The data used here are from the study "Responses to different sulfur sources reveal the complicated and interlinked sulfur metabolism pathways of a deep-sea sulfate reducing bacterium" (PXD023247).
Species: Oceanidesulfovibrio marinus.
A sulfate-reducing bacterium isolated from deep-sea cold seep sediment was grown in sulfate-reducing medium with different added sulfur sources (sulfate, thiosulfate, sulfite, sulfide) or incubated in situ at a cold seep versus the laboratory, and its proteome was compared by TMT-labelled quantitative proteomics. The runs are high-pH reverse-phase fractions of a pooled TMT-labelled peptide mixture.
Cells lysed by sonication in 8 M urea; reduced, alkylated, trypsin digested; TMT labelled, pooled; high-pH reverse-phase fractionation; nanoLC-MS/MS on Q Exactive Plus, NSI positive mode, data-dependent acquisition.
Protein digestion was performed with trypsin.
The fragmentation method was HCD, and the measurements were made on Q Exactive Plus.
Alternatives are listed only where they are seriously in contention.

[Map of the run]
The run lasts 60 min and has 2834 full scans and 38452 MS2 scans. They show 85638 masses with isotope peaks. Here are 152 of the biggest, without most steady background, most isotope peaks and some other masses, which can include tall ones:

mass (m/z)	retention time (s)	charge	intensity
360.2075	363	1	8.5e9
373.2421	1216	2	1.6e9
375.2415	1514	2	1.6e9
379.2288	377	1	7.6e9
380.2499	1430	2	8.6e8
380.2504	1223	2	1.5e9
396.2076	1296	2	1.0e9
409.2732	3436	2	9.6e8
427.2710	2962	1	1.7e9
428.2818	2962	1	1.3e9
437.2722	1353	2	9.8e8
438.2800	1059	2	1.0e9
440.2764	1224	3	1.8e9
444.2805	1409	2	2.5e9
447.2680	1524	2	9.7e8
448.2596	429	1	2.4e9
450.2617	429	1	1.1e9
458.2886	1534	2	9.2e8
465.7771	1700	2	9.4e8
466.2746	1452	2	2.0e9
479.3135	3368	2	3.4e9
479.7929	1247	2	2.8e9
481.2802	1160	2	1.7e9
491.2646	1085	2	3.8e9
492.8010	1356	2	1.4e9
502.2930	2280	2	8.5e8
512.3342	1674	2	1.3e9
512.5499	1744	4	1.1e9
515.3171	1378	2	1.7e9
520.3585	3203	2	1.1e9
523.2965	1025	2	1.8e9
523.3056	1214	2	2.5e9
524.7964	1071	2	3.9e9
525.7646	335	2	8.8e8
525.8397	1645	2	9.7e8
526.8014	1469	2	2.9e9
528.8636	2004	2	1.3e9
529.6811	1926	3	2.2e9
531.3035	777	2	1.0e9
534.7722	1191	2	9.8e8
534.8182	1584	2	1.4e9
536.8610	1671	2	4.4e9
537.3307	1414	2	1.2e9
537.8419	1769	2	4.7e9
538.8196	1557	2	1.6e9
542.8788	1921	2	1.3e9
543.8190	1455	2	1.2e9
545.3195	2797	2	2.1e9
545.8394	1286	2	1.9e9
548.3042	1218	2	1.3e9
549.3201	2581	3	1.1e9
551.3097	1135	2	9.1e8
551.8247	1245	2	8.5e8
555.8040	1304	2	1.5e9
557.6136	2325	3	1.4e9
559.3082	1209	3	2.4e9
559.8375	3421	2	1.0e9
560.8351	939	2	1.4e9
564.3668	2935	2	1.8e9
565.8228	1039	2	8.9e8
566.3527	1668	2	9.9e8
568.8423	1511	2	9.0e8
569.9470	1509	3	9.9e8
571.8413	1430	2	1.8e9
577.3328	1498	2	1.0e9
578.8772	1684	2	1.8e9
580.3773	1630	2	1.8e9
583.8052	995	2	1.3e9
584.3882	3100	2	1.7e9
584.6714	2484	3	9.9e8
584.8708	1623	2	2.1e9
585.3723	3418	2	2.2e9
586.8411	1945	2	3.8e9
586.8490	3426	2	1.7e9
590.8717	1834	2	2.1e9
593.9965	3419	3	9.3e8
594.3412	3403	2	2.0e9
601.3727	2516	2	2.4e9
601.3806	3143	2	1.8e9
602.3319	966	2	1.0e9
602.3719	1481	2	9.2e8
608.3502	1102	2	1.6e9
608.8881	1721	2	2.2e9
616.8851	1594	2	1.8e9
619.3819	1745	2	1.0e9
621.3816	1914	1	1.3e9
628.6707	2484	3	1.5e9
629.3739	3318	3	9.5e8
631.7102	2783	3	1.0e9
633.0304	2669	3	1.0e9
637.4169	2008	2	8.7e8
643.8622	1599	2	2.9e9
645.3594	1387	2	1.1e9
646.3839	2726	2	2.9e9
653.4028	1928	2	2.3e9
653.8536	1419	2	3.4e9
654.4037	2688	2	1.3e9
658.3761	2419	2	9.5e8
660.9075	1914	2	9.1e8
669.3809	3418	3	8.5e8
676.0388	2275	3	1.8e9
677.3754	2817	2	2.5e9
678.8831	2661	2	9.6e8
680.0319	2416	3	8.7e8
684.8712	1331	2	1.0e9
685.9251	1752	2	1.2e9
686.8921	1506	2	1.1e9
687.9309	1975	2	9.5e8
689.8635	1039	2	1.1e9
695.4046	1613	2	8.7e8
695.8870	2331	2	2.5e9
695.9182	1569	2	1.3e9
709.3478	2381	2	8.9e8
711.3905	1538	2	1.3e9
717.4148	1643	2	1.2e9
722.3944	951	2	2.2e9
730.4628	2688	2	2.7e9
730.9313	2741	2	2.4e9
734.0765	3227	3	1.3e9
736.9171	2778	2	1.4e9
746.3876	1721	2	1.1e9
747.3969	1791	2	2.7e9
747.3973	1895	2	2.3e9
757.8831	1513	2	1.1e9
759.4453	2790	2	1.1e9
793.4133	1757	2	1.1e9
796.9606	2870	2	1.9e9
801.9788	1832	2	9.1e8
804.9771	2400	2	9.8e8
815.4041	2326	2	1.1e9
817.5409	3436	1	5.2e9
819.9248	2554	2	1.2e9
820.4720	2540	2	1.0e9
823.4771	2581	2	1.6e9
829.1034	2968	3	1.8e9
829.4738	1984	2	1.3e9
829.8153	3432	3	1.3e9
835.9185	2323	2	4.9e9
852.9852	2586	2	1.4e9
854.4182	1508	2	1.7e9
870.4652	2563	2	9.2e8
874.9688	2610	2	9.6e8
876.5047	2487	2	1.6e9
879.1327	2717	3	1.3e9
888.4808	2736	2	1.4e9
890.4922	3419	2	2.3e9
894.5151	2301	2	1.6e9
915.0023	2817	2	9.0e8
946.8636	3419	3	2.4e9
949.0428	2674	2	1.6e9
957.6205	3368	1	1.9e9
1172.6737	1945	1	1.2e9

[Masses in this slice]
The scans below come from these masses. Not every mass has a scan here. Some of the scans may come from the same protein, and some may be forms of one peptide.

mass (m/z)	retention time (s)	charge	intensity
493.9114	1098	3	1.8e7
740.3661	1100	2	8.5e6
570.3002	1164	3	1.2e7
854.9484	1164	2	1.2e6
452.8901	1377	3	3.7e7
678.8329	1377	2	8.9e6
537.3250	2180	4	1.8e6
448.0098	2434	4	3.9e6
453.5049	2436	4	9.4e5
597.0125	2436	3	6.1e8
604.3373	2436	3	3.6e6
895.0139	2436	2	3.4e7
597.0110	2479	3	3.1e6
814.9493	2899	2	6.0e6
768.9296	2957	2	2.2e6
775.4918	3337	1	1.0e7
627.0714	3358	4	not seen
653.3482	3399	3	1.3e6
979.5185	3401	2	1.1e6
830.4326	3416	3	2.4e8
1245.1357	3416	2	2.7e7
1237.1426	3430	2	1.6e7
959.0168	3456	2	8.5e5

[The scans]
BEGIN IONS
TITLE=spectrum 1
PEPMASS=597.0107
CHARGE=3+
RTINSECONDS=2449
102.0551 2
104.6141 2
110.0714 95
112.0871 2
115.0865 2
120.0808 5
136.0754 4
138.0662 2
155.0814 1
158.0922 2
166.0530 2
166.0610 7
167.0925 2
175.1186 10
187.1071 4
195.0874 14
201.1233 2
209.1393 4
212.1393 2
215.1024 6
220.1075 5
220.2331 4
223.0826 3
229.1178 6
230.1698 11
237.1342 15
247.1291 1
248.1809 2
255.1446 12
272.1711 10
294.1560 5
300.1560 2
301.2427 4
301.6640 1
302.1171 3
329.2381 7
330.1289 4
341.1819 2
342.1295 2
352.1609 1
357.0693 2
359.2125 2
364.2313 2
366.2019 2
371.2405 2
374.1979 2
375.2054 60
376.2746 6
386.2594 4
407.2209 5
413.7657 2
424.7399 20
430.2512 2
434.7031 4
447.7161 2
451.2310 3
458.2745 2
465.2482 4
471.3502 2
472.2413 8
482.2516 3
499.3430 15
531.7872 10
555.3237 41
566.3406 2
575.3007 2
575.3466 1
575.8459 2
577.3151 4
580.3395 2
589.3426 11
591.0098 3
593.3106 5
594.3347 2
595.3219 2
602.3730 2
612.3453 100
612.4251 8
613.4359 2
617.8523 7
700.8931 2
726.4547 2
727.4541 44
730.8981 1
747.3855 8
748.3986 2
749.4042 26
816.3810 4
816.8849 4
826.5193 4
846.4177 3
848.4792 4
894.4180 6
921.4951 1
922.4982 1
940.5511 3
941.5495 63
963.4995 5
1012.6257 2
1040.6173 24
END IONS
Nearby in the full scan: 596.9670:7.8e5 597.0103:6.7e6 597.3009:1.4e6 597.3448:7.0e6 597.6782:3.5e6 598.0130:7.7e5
Assignment: (tmt)-VGLLDVDVHGPSVPR
Confidence in the match: secure
Protein: Iron-sulfur cluster carrier protein (DQK91_17290, A0A6P1ZEL3)
What each peak is: {"imm(H)": 110.0714, "imm(R-NH3)": 112.0871, "int. GP": 155.0814, "y1-NH3": 158.0922, "int. HG-CO": 167.0925, "y1": 175.1186, "int. SV": 187.1071, "int. HG": 195.0874, "int. LD-CO": 201.1233, "int. VH-CO": 209.1393, "int. DV": 215.1024, "int. LD": 229.1178, "whole tag": 230.1698, "int. VH": 237.1342, "y2-NH3": 255.1446, "y2": 272.1711, "int. VHG": 294.1560, "a1": 301.2427, "b1": 329.2381, "int. DVD": 330.1289, "int. GPSV": 341.1819, "int. DVH": 352.1609, "y7-H2O 2+": 366.2019, "y3": 371.2405, "y7 2+": 375.2054, "b2": 386.2594, "y8 2+": 424.7399, "int. VDVH": 451.2310, "y4": 458.2745, "a3": 471.3502, "y9 2+": 482.2516, "b3": 499.3430, "y10 2+": 531.7872, "y5": 555.3237, "b9-H2O 2+": 580.3395, "b9 2+": 589.3426, "precursor-H2O 3+": 591.0098, "y6-H2O": 594.3347, "y6-NH3": 595.3219, "y6": 612.3453, "b4": 612.4251, "b10 2+": 617.8523, "b12-H2O 2+": 700.8931, "b5": 727.4541, "y14 2+": 730.8981, "y7": 749.4042, "b6": 826.5193, "y8": 848.4792, "b7": 941.5495, "y9": 963.4995, "a8": 1012.6257, "b8": 1040.6173}

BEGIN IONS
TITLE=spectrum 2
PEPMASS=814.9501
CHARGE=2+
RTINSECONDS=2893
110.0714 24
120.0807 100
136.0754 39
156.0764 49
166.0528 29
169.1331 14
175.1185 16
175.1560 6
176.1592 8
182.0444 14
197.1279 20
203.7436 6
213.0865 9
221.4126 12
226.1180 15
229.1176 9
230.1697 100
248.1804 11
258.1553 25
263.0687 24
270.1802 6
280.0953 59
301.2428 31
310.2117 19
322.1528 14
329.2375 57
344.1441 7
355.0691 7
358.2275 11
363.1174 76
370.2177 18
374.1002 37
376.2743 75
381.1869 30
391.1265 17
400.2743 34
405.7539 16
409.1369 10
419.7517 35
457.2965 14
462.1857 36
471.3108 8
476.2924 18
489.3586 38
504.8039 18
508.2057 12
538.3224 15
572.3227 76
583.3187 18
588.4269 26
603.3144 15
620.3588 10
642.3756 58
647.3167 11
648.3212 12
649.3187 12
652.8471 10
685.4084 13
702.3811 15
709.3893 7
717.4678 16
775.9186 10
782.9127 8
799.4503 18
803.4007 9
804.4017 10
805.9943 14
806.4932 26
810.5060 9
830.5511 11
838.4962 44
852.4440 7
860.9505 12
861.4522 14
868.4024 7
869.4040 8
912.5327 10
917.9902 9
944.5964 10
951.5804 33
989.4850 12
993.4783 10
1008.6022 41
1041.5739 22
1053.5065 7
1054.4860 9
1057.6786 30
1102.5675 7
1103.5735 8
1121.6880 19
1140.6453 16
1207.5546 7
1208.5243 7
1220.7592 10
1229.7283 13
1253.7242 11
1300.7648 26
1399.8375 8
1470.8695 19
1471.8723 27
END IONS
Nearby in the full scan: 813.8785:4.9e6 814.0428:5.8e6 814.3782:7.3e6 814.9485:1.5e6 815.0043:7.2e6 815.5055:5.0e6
Assignment: (tmt)-QLGNPVIGIVENM(ox)
Confidence in the match: secure
Protein: Iron-sulfur cluster carrier protein (DQK91_17290, A0A6P1ZEL3)
What each peak is: {"y1": 166.0528, "whole tag": 230.1697, "y2-NH3": 263.0687, "y2": 280.0953, "b1": 358.2275, "y3-H2O": 391.1265, "y3": 409.1369, "b2": 471.3108, "y4": 508.2057, "b4": 642.3756, "a6": 810.5060, "b6": 838.4962, "b7": 951.5804, "b8": 1008.6022, "b9": 1121.6880, "b10": 1220.7592}

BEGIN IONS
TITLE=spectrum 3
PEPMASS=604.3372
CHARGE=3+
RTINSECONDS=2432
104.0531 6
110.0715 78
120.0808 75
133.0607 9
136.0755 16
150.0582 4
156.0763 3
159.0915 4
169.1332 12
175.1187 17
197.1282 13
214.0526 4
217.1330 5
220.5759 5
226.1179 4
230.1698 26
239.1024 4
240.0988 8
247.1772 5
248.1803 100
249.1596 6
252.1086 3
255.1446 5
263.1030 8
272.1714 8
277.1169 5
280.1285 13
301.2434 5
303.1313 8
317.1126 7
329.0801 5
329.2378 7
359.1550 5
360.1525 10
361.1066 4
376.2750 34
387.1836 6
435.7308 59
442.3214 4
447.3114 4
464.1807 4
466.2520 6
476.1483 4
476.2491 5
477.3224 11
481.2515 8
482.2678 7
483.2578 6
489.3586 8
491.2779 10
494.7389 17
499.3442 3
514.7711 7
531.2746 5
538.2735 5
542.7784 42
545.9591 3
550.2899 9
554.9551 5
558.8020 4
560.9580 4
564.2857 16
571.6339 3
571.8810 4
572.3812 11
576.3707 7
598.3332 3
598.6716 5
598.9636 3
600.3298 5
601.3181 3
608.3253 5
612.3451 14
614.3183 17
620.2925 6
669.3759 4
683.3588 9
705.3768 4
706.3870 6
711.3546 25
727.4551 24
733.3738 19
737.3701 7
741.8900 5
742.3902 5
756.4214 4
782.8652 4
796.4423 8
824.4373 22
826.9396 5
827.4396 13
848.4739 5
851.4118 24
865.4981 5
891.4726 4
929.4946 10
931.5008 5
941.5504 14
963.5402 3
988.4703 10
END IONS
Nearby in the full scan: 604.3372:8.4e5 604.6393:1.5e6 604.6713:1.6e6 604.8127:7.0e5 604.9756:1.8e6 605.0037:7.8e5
Relative to scan 1, the neutral mass is about 21.98 Da heavier. The peaks in common include scan 1's b1, b3, b5, y1, y2, y6 and y8. Shifted by that mass, divided by the ion's charge: scan 1's b7 to 963.5402, b9 2+ to 600.3298, y10 2+ to 542.7784, y14 2+ to 741.8900.
Assignment: (tmt)-VGLLDVDVHGPSVPR with a sodium ion in place of a proton (+21.982 Da); the site is not settled
Confidence in the match: probable
Protein: Iron-sulfur cluster carrier protein (DQK91_17290, A0A6P1ZEL3)
What each peak is: {"imm(H)": 110.0715, "y1": 175.1187, "whole tag": 230.1698, "y2-NH3": 255.1446, "y2": 272.1714, "a1": 301.2434, "b1": 329.2378, "b3": 499.3442, "y10 2+": 542.7784, "precursor-H2O 3+": 598.3332, "precursor-H2O 3+ M+1": 598.6716, "b9 2+": 600.3298, "y6": 612.3451, "b5": 727.4551, "y14-NH3 2+": 733.3738, "y14 2+": 741.8900, "y14 2+ M+1": 742.3902, "y8": 848.4739, "b7": 963.5402}

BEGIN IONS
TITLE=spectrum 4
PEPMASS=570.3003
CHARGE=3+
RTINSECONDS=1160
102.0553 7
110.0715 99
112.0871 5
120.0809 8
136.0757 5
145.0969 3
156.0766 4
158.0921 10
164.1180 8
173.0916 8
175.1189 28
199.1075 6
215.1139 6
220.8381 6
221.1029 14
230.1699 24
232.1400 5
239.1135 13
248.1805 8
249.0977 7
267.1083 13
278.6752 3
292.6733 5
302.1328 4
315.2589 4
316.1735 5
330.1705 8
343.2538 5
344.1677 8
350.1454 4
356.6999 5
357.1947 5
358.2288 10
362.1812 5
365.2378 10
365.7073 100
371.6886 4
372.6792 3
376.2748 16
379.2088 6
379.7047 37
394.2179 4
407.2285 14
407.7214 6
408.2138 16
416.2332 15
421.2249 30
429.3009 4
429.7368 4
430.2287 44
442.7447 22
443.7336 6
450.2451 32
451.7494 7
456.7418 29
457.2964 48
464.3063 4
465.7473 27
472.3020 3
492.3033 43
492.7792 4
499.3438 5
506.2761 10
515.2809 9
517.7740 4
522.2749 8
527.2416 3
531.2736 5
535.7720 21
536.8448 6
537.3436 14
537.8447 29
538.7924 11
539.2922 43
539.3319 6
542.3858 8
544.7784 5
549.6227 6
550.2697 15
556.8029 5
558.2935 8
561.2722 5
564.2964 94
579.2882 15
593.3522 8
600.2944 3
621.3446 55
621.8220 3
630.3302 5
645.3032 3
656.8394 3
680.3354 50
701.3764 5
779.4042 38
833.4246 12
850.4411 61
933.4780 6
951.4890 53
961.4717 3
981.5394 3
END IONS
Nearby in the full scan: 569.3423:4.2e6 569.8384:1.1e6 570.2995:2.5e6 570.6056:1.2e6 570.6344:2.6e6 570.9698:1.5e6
Assignment: (tmt)-VYEHTAVTEAFGR
Confidence in the match: secure
Protein: Iron-sulfur cluster carrier protein (DQK91_17290, A0A6P1ZEL3)
What each peak is: {"imm(E)": 102.0553, "imm(H)": 110.0715, "imm(R-NH3)": 112.0871, "imm(F)": 120.0809, "imm(Y)": 136.0757, "int. TA-CO": 145.0969, "y1-NH3": 158.0921, "int. TA": 173.0916, "y1": 175.1189, "y2-NH3": 215.1139, "int. HT-H2O": 221.1029, "whole tag": 230.1699, "y2": 232.1400, "int. HT": 239.1135, "int. EH-H2O": 249.0977, "int. EH": 267.1083, "int. TEA": 302.1328, "y3-NH3": 362.1812, "y3": 379.2088, "b4 2+": 379.7047, "b5-H2O 2+": 421.2249, "b5 2+": 430.2287, "y4": 450.2451, "b6-H2O 2+": 456.7418, "a2": 464.3063, "b6 2+": 465.7473, "b2": 492.3033, "b7-H2O 2+": 506.2761, "b7 2+": 515.2809, "y10-H2O 2+": 535.7720, "y10 2+": 544.7784, "b8-H2O 2+": 556.8029, "y5-H2O": 561.2722, "precursor-H2O 3+": 564.2964, "y5": 579.2882, "a3": 593.3522, "y11-H2O 2+": 600.2944, "b3": 621.3446, "b9 2+": 630.3302, "b10-H2O 2+": 656.8394, "y6": 680.3354, "y7": 779.4042, "y8": 850.4411, "y9-H2O": 933.4780, "y9": 951.4890}

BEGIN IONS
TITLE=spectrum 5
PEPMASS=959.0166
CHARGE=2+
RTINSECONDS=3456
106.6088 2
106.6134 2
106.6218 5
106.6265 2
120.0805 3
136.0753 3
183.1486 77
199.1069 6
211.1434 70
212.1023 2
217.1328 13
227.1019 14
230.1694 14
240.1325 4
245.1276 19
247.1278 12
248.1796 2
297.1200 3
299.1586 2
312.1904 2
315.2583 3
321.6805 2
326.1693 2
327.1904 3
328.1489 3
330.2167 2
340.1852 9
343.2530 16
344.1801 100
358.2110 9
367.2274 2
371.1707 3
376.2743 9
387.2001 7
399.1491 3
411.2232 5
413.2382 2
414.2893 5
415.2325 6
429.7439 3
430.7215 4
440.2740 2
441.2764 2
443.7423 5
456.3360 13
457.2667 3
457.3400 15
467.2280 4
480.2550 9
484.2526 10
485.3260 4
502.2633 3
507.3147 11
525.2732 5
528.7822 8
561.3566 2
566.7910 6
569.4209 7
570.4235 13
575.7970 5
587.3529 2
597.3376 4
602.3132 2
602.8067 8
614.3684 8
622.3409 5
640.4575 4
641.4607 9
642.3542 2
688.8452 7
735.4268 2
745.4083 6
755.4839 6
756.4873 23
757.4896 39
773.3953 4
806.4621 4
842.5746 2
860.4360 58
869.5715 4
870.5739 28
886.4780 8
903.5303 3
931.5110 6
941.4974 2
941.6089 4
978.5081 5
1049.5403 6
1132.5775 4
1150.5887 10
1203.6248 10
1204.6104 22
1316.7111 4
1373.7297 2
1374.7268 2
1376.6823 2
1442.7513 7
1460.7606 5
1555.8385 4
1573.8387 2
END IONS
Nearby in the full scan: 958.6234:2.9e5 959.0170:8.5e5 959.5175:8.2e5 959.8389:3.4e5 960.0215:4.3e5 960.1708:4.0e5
Assignment: (tmt)-LAAEMDVPFLGSIPID
Confidence in the match: secure
Protein: Iron-sulfur cluster carrier protein (DQK91_17290, A0A6P1ZEL3)
What each peak is: {"imm(F)": 120.0805, "whole tag": 230.1694, "y2": 247.1278, "a1": 315.2583, "y3-H2O": 326.1693, "b1": 343.2530, "y3": 344.1801, "int. PFL": 358.2110, "b2": 414.2893, "int. PFLG": 415.2325, "y4": 457.2667, "b3": 485.3260, "int. PFLGS": 502.2633, "b4": 614.3684, "b5": 745.4083, "b6": 860.4360, "b7-H2O": 941.4974, "b9": 1203.6248, "b10": 1316.7111, "b11": 1373.7297, "b11 M+1": 1374.7268, "b12-H2O": 1442.7513, "b12": 1460.7606, "b13-H2O": 1555.8385, "b13": 1573.8387}

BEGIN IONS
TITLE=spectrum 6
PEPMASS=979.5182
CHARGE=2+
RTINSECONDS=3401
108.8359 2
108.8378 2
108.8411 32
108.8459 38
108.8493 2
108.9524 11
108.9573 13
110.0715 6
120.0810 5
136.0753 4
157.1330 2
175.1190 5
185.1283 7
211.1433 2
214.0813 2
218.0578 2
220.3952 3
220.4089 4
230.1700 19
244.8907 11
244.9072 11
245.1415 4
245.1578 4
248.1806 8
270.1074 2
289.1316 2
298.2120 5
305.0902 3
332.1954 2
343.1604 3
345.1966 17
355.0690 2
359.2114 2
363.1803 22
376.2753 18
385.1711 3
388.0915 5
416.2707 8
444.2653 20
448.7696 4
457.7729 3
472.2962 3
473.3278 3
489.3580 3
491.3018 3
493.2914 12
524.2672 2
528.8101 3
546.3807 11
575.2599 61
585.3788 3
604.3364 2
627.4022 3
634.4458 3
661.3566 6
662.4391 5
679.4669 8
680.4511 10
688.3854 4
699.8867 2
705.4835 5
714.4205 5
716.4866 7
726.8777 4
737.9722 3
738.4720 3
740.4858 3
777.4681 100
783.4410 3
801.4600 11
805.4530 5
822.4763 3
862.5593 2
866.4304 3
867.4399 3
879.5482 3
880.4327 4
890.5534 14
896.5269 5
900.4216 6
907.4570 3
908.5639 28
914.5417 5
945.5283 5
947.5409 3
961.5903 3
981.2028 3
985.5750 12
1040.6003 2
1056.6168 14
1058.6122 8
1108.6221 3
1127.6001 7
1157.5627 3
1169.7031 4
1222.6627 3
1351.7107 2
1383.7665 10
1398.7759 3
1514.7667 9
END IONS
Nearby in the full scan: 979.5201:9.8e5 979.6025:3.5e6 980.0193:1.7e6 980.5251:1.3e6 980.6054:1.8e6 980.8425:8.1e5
Assignment: (tmt)-DVPFLGSIPIDPDMGR
Confidence in the match: secure
Protein: Iron-sulfur cluster carrier protein (DQK91_17290, A0A6P1ZEL3)
What each peak is: {"imm(F)": 120.0810, "y1": 175.1190, "whole tag": 230.1700, "b1": 345.1966, "y3": 363.1803, "a2": 416.2707, "b2": 444.2653, "y5": 575.2599, "b4": 688.3854, "b5": 801.4600, "y8": 900.4216, "b7": 945.5283, "b8-H2O": 1040.6003, "b8": 1058.6122, "y11": 1157.5627, "b11": 1383.7665, "y14": 1514.7667}

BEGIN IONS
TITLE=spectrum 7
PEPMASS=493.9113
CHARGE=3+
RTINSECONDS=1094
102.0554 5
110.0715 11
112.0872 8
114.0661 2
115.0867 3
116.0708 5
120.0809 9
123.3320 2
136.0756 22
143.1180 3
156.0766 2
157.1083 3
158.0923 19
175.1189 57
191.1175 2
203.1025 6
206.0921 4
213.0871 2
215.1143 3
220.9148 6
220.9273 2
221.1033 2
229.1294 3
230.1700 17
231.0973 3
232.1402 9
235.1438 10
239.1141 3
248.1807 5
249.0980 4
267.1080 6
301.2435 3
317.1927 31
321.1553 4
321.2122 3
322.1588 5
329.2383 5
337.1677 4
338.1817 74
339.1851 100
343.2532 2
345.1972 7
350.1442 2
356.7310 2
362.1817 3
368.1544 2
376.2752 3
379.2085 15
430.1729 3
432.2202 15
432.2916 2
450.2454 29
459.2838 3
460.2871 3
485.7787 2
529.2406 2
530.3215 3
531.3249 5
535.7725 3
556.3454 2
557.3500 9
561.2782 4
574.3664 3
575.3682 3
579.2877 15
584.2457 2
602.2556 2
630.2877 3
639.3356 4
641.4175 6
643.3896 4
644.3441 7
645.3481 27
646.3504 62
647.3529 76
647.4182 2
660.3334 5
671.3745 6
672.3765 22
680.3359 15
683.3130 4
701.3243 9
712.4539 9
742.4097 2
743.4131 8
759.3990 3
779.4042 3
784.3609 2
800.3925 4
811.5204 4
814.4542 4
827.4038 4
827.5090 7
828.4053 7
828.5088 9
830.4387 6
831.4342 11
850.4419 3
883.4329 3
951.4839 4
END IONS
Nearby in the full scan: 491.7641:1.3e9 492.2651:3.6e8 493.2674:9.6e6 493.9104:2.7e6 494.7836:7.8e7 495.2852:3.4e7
Against scan 4, the neutral mass is about 229.17 Da lighter. The peaks in common include scan 4's y2, y3, y4, y5, y6, y7, y8 and y9.
Assignment: VYEHTAVTEAFGR
Confidence in the match: secure
Protein: Iron-sulfur cluster carrier protein (DQK91_17290, A0A6P1ZEL3)
What each peak is: {"imm(E)": 102.0554, "imm(H)": 110.0715, "imm(R-NH3)": 112.0872, "imm(F)": 120.0809, "imm(Y)": 136.0756, "y1-H2O": 157.1083, "y1-NH3": 158.0923, "y1": 175.1189, "y2-NH3": 215.1143, "y2": 232.1402, "a2": 235.1438, "int. EHT-H2O": 350.1442, "y3-NH3": 362.1817, "int. EHT": 368.1544, "y3": 379.2085, "int. YEH": 430.1729, "y4": 450.2454, "b4": 529.2406, "y10-H2O 2+": 535.7725, "y5-H2O": 561.2782, "y5": 579.2877, "b5": 630.2877, "y6": 680.3359, "b6-H2O": 683.3130, "b6": 701.3243, "y7": 779.4042, "b7": 800.3925, "y8": 850.4419, "b8-H2O": 883.4329, "y9": 951.4839}

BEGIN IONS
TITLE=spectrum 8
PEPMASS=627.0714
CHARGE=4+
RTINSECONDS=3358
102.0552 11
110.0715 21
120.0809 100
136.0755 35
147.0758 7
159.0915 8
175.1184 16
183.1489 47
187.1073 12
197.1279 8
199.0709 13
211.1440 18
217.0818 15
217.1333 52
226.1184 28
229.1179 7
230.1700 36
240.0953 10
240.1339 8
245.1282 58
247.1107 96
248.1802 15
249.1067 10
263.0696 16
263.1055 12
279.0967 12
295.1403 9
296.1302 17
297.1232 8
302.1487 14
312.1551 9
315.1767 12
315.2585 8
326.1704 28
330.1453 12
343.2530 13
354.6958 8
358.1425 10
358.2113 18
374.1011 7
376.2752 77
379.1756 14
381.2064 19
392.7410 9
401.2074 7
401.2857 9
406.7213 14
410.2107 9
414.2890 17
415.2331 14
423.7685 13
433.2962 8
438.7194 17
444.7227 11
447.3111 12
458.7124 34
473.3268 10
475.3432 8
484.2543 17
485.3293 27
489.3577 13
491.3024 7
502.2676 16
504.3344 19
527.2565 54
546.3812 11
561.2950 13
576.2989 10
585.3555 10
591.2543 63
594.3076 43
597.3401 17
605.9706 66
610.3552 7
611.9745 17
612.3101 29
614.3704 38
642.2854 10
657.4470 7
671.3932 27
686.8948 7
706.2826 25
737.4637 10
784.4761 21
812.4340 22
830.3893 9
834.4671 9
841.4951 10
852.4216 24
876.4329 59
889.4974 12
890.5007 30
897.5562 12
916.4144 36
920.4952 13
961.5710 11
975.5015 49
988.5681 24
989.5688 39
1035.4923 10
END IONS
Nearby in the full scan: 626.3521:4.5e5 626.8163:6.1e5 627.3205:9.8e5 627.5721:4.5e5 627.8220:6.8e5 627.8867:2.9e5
Against scan 5, the neutral mass is about 588.24 Da heavier. Shared peaks include that scan's b1, b2, b3 and b4.
Assignment: (tmt)-LAAEM(ox)DVPFLGSIPIDPDM(ox)GR
Confidence in the match: secure
Protein: Iron-sulfur cluster carrier protein (DQK91_17290, A0A6P1ZEL3)
What each peak is: {"imm(E)": 102.0552, "imm(F)": 120.0809, "y1": 175.1184, "whole tag": 230.1700, "y5 2+": 296.1302, "int. DVP": 312.1551, "y3-CH4SO": 315.1767, "a1": 315.2585, "int. PID": 326.1704, "b1": 343.2530, "int. PFL": 358.2113, "y3": 379.1756, "b2": 414.2890, "int. PFLG": 415.2331, "y8 2+": 458.7124, "b3": 485.3293, "int. PFLGS": 502.2676, "y5-CH4SO": 527.2565, "y5": 591.2543, "b4": 614.3704, "y6-CH4SO": 642.2854, "y6": 706.2826, "b6-CH4SO": 812.4340, "y8-CH4SO": 852.4216, "b6": 876.4329, "y8": 916.4144, "b7": 975.5015}

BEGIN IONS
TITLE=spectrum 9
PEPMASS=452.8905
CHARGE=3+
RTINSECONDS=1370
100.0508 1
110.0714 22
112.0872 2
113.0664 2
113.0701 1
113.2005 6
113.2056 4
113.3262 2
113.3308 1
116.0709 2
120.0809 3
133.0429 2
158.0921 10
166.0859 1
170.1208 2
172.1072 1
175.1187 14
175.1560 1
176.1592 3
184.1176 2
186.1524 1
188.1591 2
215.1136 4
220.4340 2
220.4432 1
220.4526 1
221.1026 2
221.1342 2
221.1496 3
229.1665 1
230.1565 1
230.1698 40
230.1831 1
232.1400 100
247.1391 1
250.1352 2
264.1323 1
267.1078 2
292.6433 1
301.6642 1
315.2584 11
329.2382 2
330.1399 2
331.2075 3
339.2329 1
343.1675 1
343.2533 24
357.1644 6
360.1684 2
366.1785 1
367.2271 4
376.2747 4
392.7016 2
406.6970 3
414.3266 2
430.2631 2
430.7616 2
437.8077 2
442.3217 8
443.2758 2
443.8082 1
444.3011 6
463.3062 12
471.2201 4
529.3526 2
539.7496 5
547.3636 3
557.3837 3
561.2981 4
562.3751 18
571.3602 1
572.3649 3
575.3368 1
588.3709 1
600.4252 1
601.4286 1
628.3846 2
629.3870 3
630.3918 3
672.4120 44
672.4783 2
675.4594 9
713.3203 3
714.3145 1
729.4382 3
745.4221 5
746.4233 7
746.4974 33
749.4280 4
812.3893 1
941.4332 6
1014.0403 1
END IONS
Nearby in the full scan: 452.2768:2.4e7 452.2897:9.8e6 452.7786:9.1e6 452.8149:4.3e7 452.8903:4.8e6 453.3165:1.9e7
Assignment: (tmt)-HC(cam)GEVEHIF
Confidence in the match: probable
Protein: Iron-sulfur cluster carrier protein (DQK91_17290, A0A6P1ZEL3)
What each peak is: {"imm(H)": 110.0714, "imm(F)": 120.0809, "imm(C(cam))": 133.0429, "y1": 166.0859, "b1 2+": 184.1176, "whole tag": 230.1698, "b2 2+": 264.1323, "b3 2+": 292.6433, "a1": 339.2329, "b4 2+": 357.1644, "b1": 367.2271, "b5 2+": 406.6970, "b6 2+": 471.2201, "b7 2+": 539.7496, "b4": 713.3203, "b5": 812.3893, "b6": 941.4332}

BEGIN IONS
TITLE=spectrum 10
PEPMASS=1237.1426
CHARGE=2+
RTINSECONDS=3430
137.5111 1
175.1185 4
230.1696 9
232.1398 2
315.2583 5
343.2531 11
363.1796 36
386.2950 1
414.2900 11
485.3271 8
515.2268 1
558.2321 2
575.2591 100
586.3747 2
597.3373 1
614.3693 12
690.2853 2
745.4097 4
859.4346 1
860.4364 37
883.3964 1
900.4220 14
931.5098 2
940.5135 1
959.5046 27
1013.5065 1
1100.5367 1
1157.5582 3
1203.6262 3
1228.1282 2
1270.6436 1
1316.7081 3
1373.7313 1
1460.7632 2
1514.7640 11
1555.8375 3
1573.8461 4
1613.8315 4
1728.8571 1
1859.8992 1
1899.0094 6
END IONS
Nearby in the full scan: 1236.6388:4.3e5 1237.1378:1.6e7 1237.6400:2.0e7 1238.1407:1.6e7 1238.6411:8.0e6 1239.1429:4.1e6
Against scan 8, the neutral mass is about 31.99 Da lighter. Recurring here: scan 8's b1, b2, b3, b4 and y1.
Assignment: (tmt)-LAAEMDVPFLGSIPIDPDMGR
Confidence in the match: secure
Protein: Iron-sulfur cluster carrier protein (DQK91_17290, A0A6P1ZEL3)
What each peak is: {"y1": 175.1185, "whole tag": 230.1696, "y2": 232.1398, "a1": 315.2583, "b1": 343.2531, "y3": 363.1796, "a2": 386.2950, "b2": 414.2900, "b3": 485.3271, "y5-NH3": 558.2321, "y5": 575.2591, "a4": 586.3747, "b4": 614.3693, "y6": 690.2853, "b5": 745.4097, "b6": 860.4364, "y8-NH3": 883.3964, "y8": 900.4220, "a7": 931.5098, "b7": 959.5046, "y9": 1013.5065, "y10": 1100.5367, "y11": 1157.5582, "b9": 1203.6262, "precursor-H2O 2+": 1228.1282, "y12": 1270.6436, "b10": 1316.7081, "b11": 1373.7313, "b12": 1460.7632, "y14": 1514.7640, "b13-H2O": 1555.8375, "b13": 1573.8461, "y15": 1613.8315, "y16": 1728.8571, "y17": 1859.8992, "b16": 1899.0094}

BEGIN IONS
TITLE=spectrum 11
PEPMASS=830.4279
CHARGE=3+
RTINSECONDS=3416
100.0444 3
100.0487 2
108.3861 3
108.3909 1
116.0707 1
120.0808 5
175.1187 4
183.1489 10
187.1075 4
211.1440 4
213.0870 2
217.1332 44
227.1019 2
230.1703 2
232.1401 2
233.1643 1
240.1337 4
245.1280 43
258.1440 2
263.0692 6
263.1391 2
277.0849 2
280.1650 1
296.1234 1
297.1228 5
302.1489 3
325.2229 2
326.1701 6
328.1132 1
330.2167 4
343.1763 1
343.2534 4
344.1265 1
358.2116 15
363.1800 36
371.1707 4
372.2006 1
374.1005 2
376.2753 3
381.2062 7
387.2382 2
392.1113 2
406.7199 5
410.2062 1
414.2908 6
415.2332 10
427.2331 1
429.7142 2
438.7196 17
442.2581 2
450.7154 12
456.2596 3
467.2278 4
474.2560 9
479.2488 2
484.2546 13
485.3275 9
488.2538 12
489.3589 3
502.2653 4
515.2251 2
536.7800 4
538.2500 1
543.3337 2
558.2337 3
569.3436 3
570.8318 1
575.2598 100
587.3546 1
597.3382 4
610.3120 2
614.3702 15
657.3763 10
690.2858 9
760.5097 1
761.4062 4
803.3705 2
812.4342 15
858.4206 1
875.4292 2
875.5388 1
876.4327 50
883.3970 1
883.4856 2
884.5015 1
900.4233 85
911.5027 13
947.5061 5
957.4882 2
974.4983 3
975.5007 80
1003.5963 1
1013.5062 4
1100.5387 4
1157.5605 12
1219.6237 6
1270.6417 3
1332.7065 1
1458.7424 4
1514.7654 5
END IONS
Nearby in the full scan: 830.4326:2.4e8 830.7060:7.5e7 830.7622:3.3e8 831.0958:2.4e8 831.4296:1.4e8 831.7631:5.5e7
Relative to scan 8, this peptide measures about 15.99 Da lighter. The peaks in common include scan 8's b1, b2, b3, b4, b6, b7 and y1. Moved by the same mass, divided by the ion's charge: scan 8's y3 to 363.1800, y5 to 575.2598, y6 to 690.2858, y8 to 900.4233, y8 2+ to 450.7154.
Assignment: (tmt)-LAAEM(ox)DVPFLGSIPIDPDMGR
Confidence in the match: secure
Protein: Iron-sulfur cluster carrier protein (DQK91_17290, A0A6P1ZEL3)
What each peak is: {"imm(F)": 120.0808, "y1": 175.1187, "int. IP-CO": 183.1489, "int. IP": 211.1440, "int. DP": 213.0870, "int. PF-CO": 217.1332, "whole tag": 230.1703, "y2": 232.1401, "int. LGS-H2O": 240.1337, "int. PF": 245.1280, "int. LGS": 258.1440, "int. M(ox)D": 263.0692, "int. EM(ox)": 277.0849, "int. PID": 326.1701, "int. DPD": 328.1132, "b1": 343.2534, "int. PDM": 344.1265, "int. PFL": 358.2116, "y3": 363.1800, "int. EM(ox)D-H2O": 374.1005, "int. EM(ox)D": 392.1113, "b2": 414.2908, "int. PFLG": 415.2332, "y8 2+": 450.7154, "b3": 485.3275, "int. PFLGS": 502.2653, "int. PIDPD": 538.2500, "y5-NH3": 558.2337, "y5": 575.2598, "b4": 614.3702, "y6": 690.2858, "b5": 761.4062, "y7": 803.3705, "b6-CH4SO": 812.4342, "b6-H2O": 858.4206, "b6": 876.4327, "y8-NH3": 883.3970, "y8": 900.4233, "b7-CH4SO": 911.5027, "a7": 947.5061, "b7-H2O": 957.4882, "b7": 975.5007, "y9": 1013.5062, "y10": 1100.5387, "y11": 1157.5605, "b9": 1219.6237, "y12": 1270.6417, "b10": 1332.7065, "b12-H2O": 1458.7424, "y14": 1514.7654}
Probably mixed in: (tmt)-ELANPESTEFFLNLLETHQDGTILK(tmt) (4+), giving y1 376.2753, y2 489.3589, b3 543.3337, b4 657.3763, y5 760.5097, y6 875.5388, y7 1003.5963

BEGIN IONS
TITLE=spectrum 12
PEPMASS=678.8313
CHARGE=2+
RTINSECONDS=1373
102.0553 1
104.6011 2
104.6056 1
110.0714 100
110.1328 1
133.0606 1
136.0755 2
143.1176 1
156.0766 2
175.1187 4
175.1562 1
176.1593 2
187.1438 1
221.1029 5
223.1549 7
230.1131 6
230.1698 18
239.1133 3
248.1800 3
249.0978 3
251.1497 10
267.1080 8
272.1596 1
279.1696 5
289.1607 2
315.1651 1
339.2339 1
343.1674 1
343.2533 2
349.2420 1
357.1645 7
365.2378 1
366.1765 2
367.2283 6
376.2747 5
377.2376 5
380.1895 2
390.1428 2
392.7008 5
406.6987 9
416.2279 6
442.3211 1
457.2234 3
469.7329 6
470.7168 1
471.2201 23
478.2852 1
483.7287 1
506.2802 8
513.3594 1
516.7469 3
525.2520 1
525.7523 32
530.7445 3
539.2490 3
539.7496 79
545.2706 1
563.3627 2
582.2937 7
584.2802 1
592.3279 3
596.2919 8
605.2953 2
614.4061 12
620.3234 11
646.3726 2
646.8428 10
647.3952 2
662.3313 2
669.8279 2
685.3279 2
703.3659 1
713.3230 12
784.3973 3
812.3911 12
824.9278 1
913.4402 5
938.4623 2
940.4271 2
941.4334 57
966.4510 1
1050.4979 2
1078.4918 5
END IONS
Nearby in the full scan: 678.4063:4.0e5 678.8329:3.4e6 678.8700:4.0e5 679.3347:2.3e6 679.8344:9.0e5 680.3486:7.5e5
Same neutral mass as scan 9, at another charge and at about the same time. Shared peaks include scan 9's b1, b4, b4 2+, b5, b5 2+, b6, b6 2+ and b7 2+.
Assignment: (tmt)-HC(cam)GEVEHIF
Confidence in the match: secure
Protein: Iron-sulfur cluster carrier protein (DQK91_17290, A0A6P1ZEL3)
What each peak is: {"imm(E)": 102.0553, "imm(H)": 110.0714, "int. HI-CO": 223.1549, "whole tag": 230.1698, "int. EH-CO": 239.1133, "int. EH-H2O": 249.0978, "int. HI": 251.1497, "int. EH": 267.1080, "y2": 279.1696, "a1": 339.2339, "b4 2+": 357.1645, "int. VEH": 366.1765, "b1": 367.2283, "int. EHI": 380.1895, "b5 2+": 406.6987, "y3": 416.2279, "b6 2+": 471.2201, "b7-H2O 2+": 530.7445, "b7 2+": 539.7496, "y4": 545.2706, "b3": 584.2802, "b8 2+": 596.2919, "precursor-H2O 2+": 669.8279, "a4": 685.3279, "b4": 713.3230, "a5": 784.3973, "b5": 812.3911, "a6": 913.4402, "b6": 941.4334, "a7": 1050.4979, "b7": 1078.4918}

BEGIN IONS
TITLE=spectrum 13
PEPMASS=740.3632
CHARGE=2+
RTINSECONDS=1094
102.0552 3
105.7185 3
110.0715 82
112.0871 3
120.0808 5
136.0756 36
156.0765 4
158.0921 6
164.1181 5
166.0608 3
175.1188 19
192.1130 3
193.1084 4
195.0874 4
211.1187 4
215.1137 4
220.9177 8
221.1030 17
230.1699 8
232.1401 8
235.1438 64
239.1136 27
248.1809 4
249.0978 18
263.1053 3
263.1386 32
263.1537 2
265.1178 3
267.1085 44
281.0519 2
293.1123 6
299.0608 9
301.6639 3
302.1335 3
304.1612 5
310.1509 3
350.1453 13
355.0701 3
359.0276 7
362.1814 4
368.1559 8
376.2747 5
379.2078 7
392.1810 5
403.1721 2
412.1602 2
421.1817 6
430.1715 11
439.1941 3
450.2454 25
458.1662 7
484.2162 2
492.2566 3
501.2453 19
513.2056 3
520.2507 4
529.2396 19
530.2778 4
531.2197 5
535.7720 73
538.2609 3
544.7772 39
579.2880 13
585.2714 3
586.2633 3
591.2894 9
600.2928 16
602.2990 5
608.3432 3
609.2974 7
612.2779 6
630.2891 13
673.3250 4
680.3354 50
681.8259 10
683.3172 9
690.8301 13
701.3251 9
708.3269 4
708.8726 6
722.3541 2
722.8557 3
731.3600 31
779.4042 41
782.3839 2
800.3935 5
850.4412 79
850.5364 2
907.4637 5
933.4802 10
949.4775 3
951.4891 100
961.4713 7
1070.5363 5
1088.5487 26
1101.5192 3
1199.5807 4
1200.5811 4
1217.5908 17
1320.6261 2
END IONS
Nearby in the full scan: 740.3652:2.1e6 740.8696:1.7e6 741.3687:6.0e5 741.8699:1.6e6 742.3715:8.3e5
Same neutral mass as scan 7, in a different charge state and at about the same time. Recurring here: scan 7's y2, y3, y4, y5, y6, y7, y8 and y9.
Assignment: VYEHTAVTEAFGR
Confidence in the match: secure
Protein: Iron-sulfur cluster carrier protein (DQK91_17290, A0A6P1ZEL3)
What each peak is: {"imm(E)": 102.0552, "imm(H)": 110.0715, "imm(R-NH3)": 112.0871, "imm(F)": 120.0808, "imm(Y)": 136.0756, "y1-NH3": 158.0921, "y1": 175.1188, "int. HT-CO": 211.1187, "y2-NH3": 215.1137, "int. HT-H2O": 221.1030, "y2": 232.1401, "a2": 235.1438, "int. HT": 239.1136, "int. EH-H2O": 249.0978, "b2": 263.1386, "int. YE-CO": 265.1178, "int. EH": 267.1085, "int. YE": 293.1123, "int. TEA": 302.1335, "int. HTA": 310.1509, "int. EHT-H2O": 350.1453, "y3-NH3": 362.1814, "int. EHT": 368.1559, "y3": 379.2078, "b3": 392.1810, "int. YEH-H2O": 412.1602, "int. YEH": 430.1715, "int. EHTA": 439.1941, "y4": 450.2454, "a4": 501.2453, "b4": 529.2396, "int. YEHT": 531.2197, "y10-H2O 2+": 535.7720, "y10 2+": 544.7772, "y5": 579.2880, "y11-H2O 2+": 600.2928, "y11 2+": 609.2974, "b5-H2O": 612.2779, "b5": 630.2891, "a6": 673.3250, "y6": 680.3354, "y12-H2O 2+": 681.8259, "b6-H2O": 683.3172, "y12 2+": 690.8301, "b6": 701.3251, "precursor-H2O 2+": 731.3600, "y7": 779.4042, "b7-H2O": 782.3839, "b7": 800.3935, "y8": 850.4412, "y9-H2O": 933.4802, "y9": 951.4891, "y10-H2O": 1070.5363, "y10": 1088.5487, "b10": 1101.5192, "y11-H2O": 1199.5807, "y11-H2O M+1": 1200.5811, "y11": 1217.5908}

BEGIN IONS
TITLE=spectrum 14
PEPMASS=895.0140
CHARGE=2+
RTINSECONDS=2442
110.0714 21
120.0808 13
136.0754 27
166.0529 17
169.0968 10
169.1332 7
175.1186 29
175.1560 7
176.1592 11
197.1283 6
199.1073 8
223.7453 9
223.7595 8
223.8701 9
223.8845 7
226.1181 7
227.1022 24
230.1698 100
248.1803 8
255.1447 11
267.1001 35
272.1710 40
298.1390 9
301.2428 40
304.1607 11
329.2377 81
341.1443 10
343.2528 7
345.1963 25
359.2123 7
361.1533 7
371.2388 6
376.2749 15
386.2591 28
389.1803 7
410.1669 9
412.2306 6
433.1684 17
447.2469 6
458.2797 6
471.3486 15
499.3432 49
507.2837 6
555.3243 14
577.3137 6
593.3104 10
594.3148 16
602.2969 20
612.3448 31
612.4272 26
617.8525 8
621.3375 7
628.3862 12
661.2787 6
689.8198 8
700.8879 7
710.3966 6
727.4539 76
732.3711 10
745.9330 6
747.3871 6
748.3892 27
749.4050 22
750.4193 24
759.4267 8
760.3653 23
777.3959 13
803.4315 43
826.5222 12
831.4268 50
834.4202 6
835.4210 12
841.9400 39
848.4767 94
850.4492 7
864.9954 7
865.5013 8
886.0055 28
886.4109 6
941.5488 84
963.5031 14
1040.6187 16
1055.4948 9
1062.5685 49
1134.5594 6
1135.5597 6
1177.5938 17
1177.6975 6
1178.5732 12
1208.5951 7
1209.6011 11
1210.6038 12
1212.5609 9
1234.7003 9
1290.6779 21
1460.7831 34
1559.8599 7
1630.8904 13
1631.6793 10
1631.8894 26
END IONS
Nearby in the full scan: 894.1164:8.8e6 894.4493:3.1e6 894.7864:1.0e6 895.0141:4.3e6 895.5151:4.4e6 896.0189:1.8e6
The same neutral mass as scan 1, at another charge and at about the same time. Shared peaks include that scan's y1, y2, y3, y5, y6, y7, y8 and y9.
Assignment: (tmt)-VGLLDVDVHGPSVPR
Confidence in the match: secure
Protein: Iron-sulfur cluster carrier protein (DQK91_17290, A0A6P1ZEL3)
What each peak is: {"imm(H)": 110.0714, "int. VP-CO": 169.1332, "y1": 175.1186, "int. VP": 197.1283, "whole tag": 230.1698, "y2-NH3": 255.1447, "y2": 272.1710, "a1": 301.2428, "b1": 329.2377, "y3": 371.2388, "b2": 386.2591, "a3": 471.3486, "b3": 499.3432, "y5": 555.3243, "y6": 612.3448, "b4": 612.4272, "b10 2+": 617.8525, "b12-H2O 2+": 700.8879, "b5": 727.4539, "y7-NH3": 732.3711, "y7": 749.4050, "b13-H2O 2+": 750.4193, "b13 2+": 759.4267, "b6": 826.5222, "y8": 848.4767, "precursor-H2O 2+": 886.0055, "b7": 941.5488, "y9": 963.5031, "b8": 1040.6187, "y10": 1062.5685, "y11": 1177.5938, "b10": 1234.7003, "y12": 1290.6779, "y14": 1460.7831}

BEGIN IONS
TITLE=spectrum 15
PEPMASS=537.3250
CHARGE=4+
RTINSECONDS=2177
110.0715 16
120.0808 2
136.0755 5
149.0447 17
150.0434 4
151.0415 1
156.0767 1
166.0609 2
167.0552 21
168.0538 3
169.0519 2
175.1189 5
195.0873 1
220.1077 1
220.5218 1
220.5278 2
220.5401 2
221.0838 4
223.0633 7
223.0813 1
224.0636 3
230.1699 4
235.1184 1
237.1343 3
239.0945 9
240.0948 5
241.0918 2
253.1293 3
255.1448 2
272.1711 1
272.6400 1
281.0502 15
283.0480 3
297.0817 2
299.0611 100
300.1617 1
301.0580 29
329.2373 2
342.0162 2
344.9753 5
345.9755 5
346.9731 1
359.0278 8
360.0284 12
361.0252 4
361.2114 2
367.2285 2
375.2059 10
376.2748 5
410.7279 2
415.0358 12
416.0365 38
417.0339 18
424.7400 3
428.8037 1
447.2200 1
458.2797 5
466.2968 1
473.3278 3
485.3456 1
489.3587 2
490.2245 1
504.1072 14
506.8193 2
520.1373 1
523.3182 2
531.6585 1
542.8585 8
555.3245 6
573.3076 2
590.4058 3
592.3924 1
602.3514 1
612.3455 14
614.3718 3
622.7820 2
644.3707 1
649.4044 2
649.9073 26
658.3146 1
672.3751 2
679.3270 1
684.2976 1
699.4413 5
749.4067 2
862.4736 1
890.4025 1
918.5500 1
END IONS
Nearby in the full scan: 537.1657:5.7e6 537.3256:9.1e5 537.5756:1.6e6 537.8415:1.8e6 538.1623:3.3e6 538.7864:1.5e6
Against scan 14, the neutral mass is about 357.26 Da heavier. Shared peaks include scan 14's y1, y2, y5, y6 and y7.
Assignment: (tmt)-K(tmt)VGLLDVDVHGPSVPR
Confidence in the match: secure
Protein: Iron-sulfur cluster carrier protein (DQK91_17290, A0A6P1ZEL3)
What each peak is: {"imm(H)": 110.0715, "y1": 175.1189, "whole tag": 230.1699, "y2-NH3": 255.1448, "y2": 272.1711, "y7 2+": 375.2059, "y8 2+": 424.7400, "b4 2+": 428.8037, "b5 2+": 485.3456, "b6 2+": 542.8585, "y5": 555.3245, "b7 2+": 592.3924, "y6": 612.3455, "b8 2+": 649.9073, "b9 2+": 699.4413, "y7": 749.4067}

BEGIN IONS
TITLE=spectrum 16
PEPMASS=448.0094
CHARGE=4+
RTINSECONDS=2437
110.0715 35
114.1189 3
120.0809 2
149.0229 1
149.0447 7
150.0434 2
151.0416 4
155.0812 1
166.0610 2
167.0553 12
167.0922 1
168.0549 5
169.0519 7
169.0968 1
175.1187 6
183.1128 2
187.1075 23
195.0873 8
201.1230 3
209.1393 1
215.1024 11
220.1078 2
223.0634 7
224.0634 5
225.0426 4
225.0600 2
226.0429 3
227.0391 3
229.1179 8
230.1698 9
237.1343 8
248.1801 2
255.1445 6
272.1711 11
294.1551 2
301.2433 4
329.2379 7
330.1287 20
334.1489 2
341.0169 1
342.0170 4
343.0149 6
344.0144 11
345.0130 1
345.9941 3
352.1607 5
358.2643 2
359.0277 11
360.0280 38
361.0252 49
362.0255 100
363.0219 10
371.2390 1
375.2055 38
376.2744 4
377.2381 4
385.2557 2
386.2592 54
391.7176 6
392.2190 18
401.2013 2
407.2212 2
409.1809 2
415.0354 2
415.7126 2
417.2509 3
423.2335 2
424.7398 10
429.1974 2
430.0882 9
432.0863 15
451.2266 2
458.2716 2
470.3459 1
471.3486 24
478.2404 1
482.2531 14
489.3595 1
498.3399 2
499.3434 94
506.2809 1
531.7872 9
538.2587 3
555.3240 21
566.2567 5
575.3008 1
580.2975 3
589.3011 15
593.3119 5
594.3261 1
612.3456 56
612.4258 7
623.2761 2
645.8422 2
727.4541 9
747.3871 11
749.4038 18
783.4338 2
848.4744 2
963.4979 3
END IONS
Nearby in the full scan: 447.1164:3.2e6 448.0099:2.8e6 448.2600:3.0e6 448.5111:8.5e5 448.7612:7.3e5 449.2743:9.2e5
Same neutral mass as scan 1, in a different charge state and at about the same time. Recurring here: scan 1's y6, y7, y7 2+, y8, y8 2+, y9, y9 2+ and y10 2+.
Assignment: (tmt)-VGLLDVDVHGPSVPR
Confidence in the match: secure
Protein: Iron-sulfur cluster carrier protein (DQK91_17290, A0A6P1ZEL3)
What each peak is: {"imm(H)": 110.0715, "int. GP": 155.0812, "int. HG-CO": 167.0922, "int. SV-H2O": 169.0968, "y1": 175.1187, "int. SV": 187.1075, "int. HG": 195.0873, "int. LD-CO": 201.1230, "int. VH-CO": 209.1393, "int. DV": 215.1024, "int. LD": 229.1179, "whole tag": 230.1698, "int. VH": 237.1343, "y2-NH3": 255.1445, "y2": 272.1711, "int. VHG": 294.1551, "a1": 301.2433, "b1": 329.2379, "int. DVD": 330.1287, "int. DVH": 352.1607, "a2": 358.2643, "y3": 371.2390, "y7 2+": 375.2055, "b2": 386.2592, "int. DVHG": 409.1809, "y8 2+": 424.7398, "int. DVDV": 429.1974, "int. VDVH": 451.2266, "y4": 458.2716, "a3": 471.3486, "y9 2+": 482.2531, "b3": 499.3434, "y10 2+": 531.7872, "y5": 555.3240, "y11-H2O 2+": 580.2975, "y11 2+": 589.3011, "y6": 612.3456, "b4": 612.4258, "y12 2+": 645.8422, "b5": 727.4541, "y7": 749.4038, "y8": 848.4744, "y9": 963.4979}

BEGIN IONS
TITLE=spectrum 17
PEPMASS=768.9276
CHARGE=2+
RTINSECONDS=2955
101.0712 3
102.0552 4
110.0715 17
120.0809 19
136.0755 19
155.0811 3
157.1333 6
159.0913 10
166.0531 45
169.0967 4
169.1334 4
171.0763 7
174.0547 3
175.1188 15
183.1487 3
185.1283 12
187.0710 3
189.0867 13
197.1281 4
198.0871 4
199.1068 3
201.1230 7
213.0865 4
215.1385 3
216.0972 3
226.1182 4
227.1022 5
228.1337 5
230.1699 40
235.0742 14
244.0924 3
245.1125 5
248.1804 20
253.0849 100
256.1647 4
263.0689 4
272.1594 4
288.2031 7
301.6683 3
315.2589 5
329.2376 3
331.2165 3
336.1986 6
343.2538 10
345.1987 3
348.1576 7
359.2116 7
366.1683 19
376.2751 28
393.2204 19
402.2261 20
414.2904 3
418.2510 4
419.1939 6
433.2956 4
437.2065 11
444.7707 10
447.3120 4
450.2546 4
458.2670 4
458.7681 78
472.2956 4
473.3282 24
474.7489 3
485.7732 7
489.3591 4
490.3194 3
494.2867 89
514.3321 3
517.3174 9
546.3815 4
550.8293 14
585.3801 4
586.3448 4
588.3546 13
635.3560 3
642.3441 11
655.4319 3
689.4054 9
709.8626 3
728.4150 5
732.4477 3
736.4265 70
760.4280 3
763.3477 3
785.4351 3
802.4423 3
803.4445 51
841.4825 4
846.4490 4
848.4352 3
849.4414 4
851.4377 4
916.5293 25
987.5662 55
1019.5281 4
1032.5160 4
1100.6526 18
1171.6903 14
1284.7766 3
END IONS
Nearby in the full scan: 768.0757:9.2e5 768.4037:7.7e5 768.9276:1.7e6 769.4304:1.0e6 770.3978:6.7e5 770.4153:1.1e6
Assignment: (tmt)-STVATNIAIALSM(ox)
Confidence in the match: secure
Protein: Iron-sulfur cluster carrier protein (DQK91_17290, A0A6P1ZEL3)
What each peak is: {"y1-CH4SO": 102.0552, "y1": 166.0531, "y2-CH4SO": 189.0867, "whole tag": 230.1699, "y2-H2O": 235.0742, "y2": 253.0849, "int. AIA": 256.1647, "int. TVA": 272.1594, "y3-H2O": 348.1576, "y3": 366.1683, "b2": 418.2510, "y4-H2O": 419.1939, "y4": 437.2065, "b3": 517.3174, "b4": 588.3546, "b5": 689.4054, "b6-H2O": 785.4351, "b6": 803.4445, "b7": 916.5293, "b8": 987.5662, "b9": 1100.6526, "b10": 1171.6903, "b11": 1284.7766}

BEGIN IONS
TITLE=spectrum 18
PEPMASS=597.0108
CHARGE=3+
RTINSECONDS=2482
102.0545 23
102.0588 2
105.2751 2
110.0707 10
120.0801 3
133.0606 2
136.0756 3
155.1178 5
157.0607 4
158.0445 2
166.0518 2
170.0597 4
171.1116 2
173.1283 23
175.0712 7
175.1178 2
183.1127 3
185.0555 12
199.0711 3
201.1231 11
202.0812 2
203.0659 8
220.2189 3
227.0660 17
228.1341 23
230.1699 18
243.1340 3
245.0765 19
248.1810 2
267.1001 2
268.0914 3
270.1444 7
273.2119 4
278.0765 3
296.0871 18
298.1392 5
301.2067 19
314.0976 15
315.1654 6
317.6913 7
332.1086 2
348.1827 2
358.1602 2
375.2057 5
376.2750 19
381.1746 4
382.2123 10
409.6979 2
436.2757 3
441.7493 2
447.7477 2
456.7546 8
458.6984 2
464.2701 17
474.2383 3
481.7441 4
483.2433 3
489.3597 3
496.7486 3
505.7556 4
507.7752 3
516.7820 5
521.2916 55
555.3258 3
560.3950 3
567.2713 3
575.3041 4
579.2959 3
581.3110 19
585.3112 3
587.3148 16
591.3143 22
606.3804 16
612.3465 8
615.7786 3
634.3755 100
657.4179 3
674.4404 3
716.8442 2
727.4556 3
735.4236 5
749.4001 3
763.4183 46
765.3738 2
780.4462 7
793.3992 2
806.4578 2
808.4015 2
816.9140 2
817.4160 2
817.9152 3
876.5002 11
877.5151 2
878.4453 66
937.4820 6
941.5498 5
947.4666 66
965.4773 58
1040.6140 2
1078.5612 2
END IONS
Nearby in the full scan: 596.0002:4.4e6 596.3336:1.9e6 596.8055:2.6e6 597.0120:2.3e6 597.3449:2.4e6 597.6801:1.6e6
Same precursor as scan 1. Shared peaks include that scan's b5, b7, b8, y1, y5, y6, y7 and y7 2+.
Assignment: (tmt)-VGLLDVDVHGPSVPR
Confidence in the match: probable
Protein: Iron-sulfur cluster carrier protein (DQK91_17290, A0A6P1ZEL3)
What each peak is: {"imm(H)": 110.0707, "y1": 175.1178, "whole tag": 230.1699, "y7 2+": 375.2057, "y5": 555.3258, "y6": 612.3465, "b5": 727.4556, "y7": 749.4001, "b7": 941.5498, "b8": 1040.6140}

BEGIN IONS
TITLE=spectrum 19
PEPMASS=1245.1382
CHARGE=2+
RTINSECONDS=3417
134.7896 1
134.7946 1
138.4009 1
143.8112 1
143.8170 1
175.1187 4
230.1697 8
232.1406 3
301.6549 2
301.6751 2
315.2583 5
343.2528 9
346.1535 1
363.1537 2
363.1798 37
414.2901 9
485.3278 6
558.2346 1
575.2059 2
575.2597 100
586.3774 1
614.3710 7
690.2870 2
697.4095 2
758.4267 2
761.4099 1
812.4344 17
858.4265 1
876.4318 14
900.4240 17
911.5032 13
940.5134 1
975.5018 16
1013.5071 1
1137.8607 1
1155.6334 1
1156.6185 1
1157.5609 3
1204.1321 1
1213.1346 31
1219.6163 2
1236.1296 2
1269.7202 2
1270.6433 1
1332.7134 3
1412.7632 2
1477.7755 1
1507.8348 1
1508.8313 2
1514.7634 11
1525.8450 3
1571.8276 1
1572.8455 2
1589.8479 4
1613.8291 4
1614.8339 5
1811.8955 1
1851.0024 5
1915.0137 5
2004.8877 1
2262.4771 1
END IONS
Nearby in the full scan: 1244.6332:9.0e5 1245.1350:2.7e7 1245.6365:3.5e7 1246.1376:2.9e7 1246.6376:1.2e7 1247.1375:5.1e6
Same neutral mass as scan 11, in a different charge state and at about the same time. Shared peaks include that scan's y3, y5, y6, y8, y9, y11, y12 and y14.
Assignment: (tmt)-LAAEM(ox)DVPFLGSIPIDPDMGR
Confidence in the match: secure
Protein: Iron-sulfur cluster carrier protein (DQK91_17290, A0A6P1ZEL3)
What each peak is: {"y1": 175.1187, "whole tag": 230.1697, "y2": 232.1406, "a1": 315.2583, "b1": 343.2528, "y3-NH3": 346.1535, "y3": 363.1798, "b2": 414.2901, "b3": 485.3278, "y5-NH3": 558.2346, "y5": 575.2597, "a4": 586.3774, "b4": 614.3710, "y6": 690.2870, "b5-CH4SO": 697.4095, "b5": 761.4099, "b6-CH4SO": 812.4344, "b6-H2O": 858.4265, "b6": 876.4318, "y8": 900.4240, "b7-CH4SO": 911.5032, "b7": 975.5018, "y9": 1013.5071, "y11": 1157.5609, "precursor-CH4SO 2+": 1213.1346, "b9": 1219.6163, "precursor-H2O 2+": 1236.1296, "y12": 1270.6433, "b10": 1332.7134, "b12-CH4SO": 1412.7632, "y14": 1514.7634, "b13-CH4SO": 1525.8450, "b13-H2O": 1571.8276, "b13": 1589.8479, "y15": 1613.8291, "y15 M+1": 1614.8339, "y17-CH4SO": 1811.8955, "b16-CH4SO": 1851.0024, "b16": 1915.0137}

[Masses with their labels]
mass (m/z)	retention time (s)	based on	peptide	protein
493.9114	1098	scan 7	VYEHTAVTEAFGR	Iron-sulfur cluster carrier protein (A0A6P1ZEL3)
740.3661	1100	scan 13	VYEHTAVTEAFGR	Iron-sulfur cluster carrier protein (A0A6P1ZEL3)
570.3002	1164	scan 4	(tmt)-VYEHTAVTEAFGR	Iron-sulfur cluster carrier protein (A0A6P1ZEL3)
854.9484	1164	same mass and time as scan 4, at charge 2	(tmt)-VYEHTAVTEAFGR	Iron-sulfur cluster carrier protein (A0A6P1ZEL3)
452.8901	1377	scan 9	(tmt)-HC(cam)GEVEHIF	Iron-sulfur cluster carrier protein (A0A6P1ZEL3)
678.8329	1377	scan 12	(tmt)-HC(cam)GEVEHIF	Iron-sulfur cluster carrier protein (A0A6P1ZEL3)
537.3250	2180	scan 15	(tmt)-K(tmt)VGLLDVDVHGPSVPR	Iron-sulfur cluster carrier protein (A0A6P1ZEL3)
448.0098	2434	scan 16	(tmt)-VGLLDVDVHGPSVPR	Iron-sulfur cluster carrier protein (A0A6P1ZEL3)
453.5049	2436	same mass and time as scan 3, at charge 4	(tmt)-VGLLDVDVHGPSVPR, carrying a sodium ion in place of a proton (+21.982 Da) at an undetermined site	Iron-sulfur cluster carrier protein (A0A6P1ZEL3)
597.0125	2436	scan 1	(tmt)-VGLLDVDVHGPSVPR	Iron-sulfur cluster carrier protein (A0A6P1ZEL3)
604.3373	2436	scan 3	(tmt)-VGLLDVDVHGPSVPR with a sodium ion in place of a proton (+21.982 Da) (unlocalised)	Iron-sulfur cluster carrier protein (A0A6P1ZEL3)
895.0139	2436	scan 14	(tmt)-VGLLDVDVHGPSVPR	Iron-sulfur cluster carrier protein (A0A6P1ZEL3)
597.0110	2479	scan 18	(tmt)-VGLLDVDVHGPSVPR	Iron-sulfur cluster carrier protein (A0A6P1ZEL3)
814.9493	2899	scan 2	(tmt)-QLGNPVIGIVENM(ox)	Iron-sulfur cluster carrier protein (A0A6P1ZEL3)
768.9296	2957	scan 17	(tmt)-STVATNIAIALSM(ox)	Iron-sulfur cluster carrier protein (A0A6P1ZEL3)
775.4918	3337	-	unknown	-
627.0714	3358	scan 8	(tmt)-LAAEM(ox)DVPFLGSIPIDPDM(ox)GR	Iron-sulfur cluster carrier protein (A0A6P1ZEL3)
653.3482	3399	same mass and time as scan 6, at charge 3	(tmt)-DVPFLGSIPIDPDMGR	Iron-sulfur cluster carrier protein (A0A6P1ZEL3)
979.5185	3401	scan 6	(tmt)-DVPFLGSIPIDPDMGR	Iron-sulfur cluster carrier protein (A0A6P1ZEL3)
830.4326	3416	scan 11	(tmt)-LAAEM(ox)DVPFLGSIPIDPDMGR	Iron-sulfur cluster carrier protein (A0A6P1ZEL3)
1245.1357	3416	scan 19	(tmt)-LAAEM(ox)DVPFLGSIPIDPDMGR	Iron-sulfur cluster carrier protein (A0A6P1ZEL3)
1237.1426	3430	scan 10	(tmt)-LAAEMDVPFLGSIPIDPDMGR	Iron-sulfur cluster carrier protein (A0A6P1ZEL3)
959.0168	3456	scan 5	(tmt)-LAAEMDVPFLGSIPID	Iron-sulfur cluster carrier protein (A0A6P1ZEL3)

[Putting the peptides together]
- Scans 1, 2, 3, 4, 5, 6, 7, 8, 9, 10, 11, 12, 13, 14, 15, 16, 17, 18 and 19: 9 peptides of Iron-sulfur cluster carrier protein (DQK91_17290, A0A6P1ZEL3). These scans cover residues 52-64, 68-83, 198-210, 217-225, 233-253 and 264-276 of its 412 residues.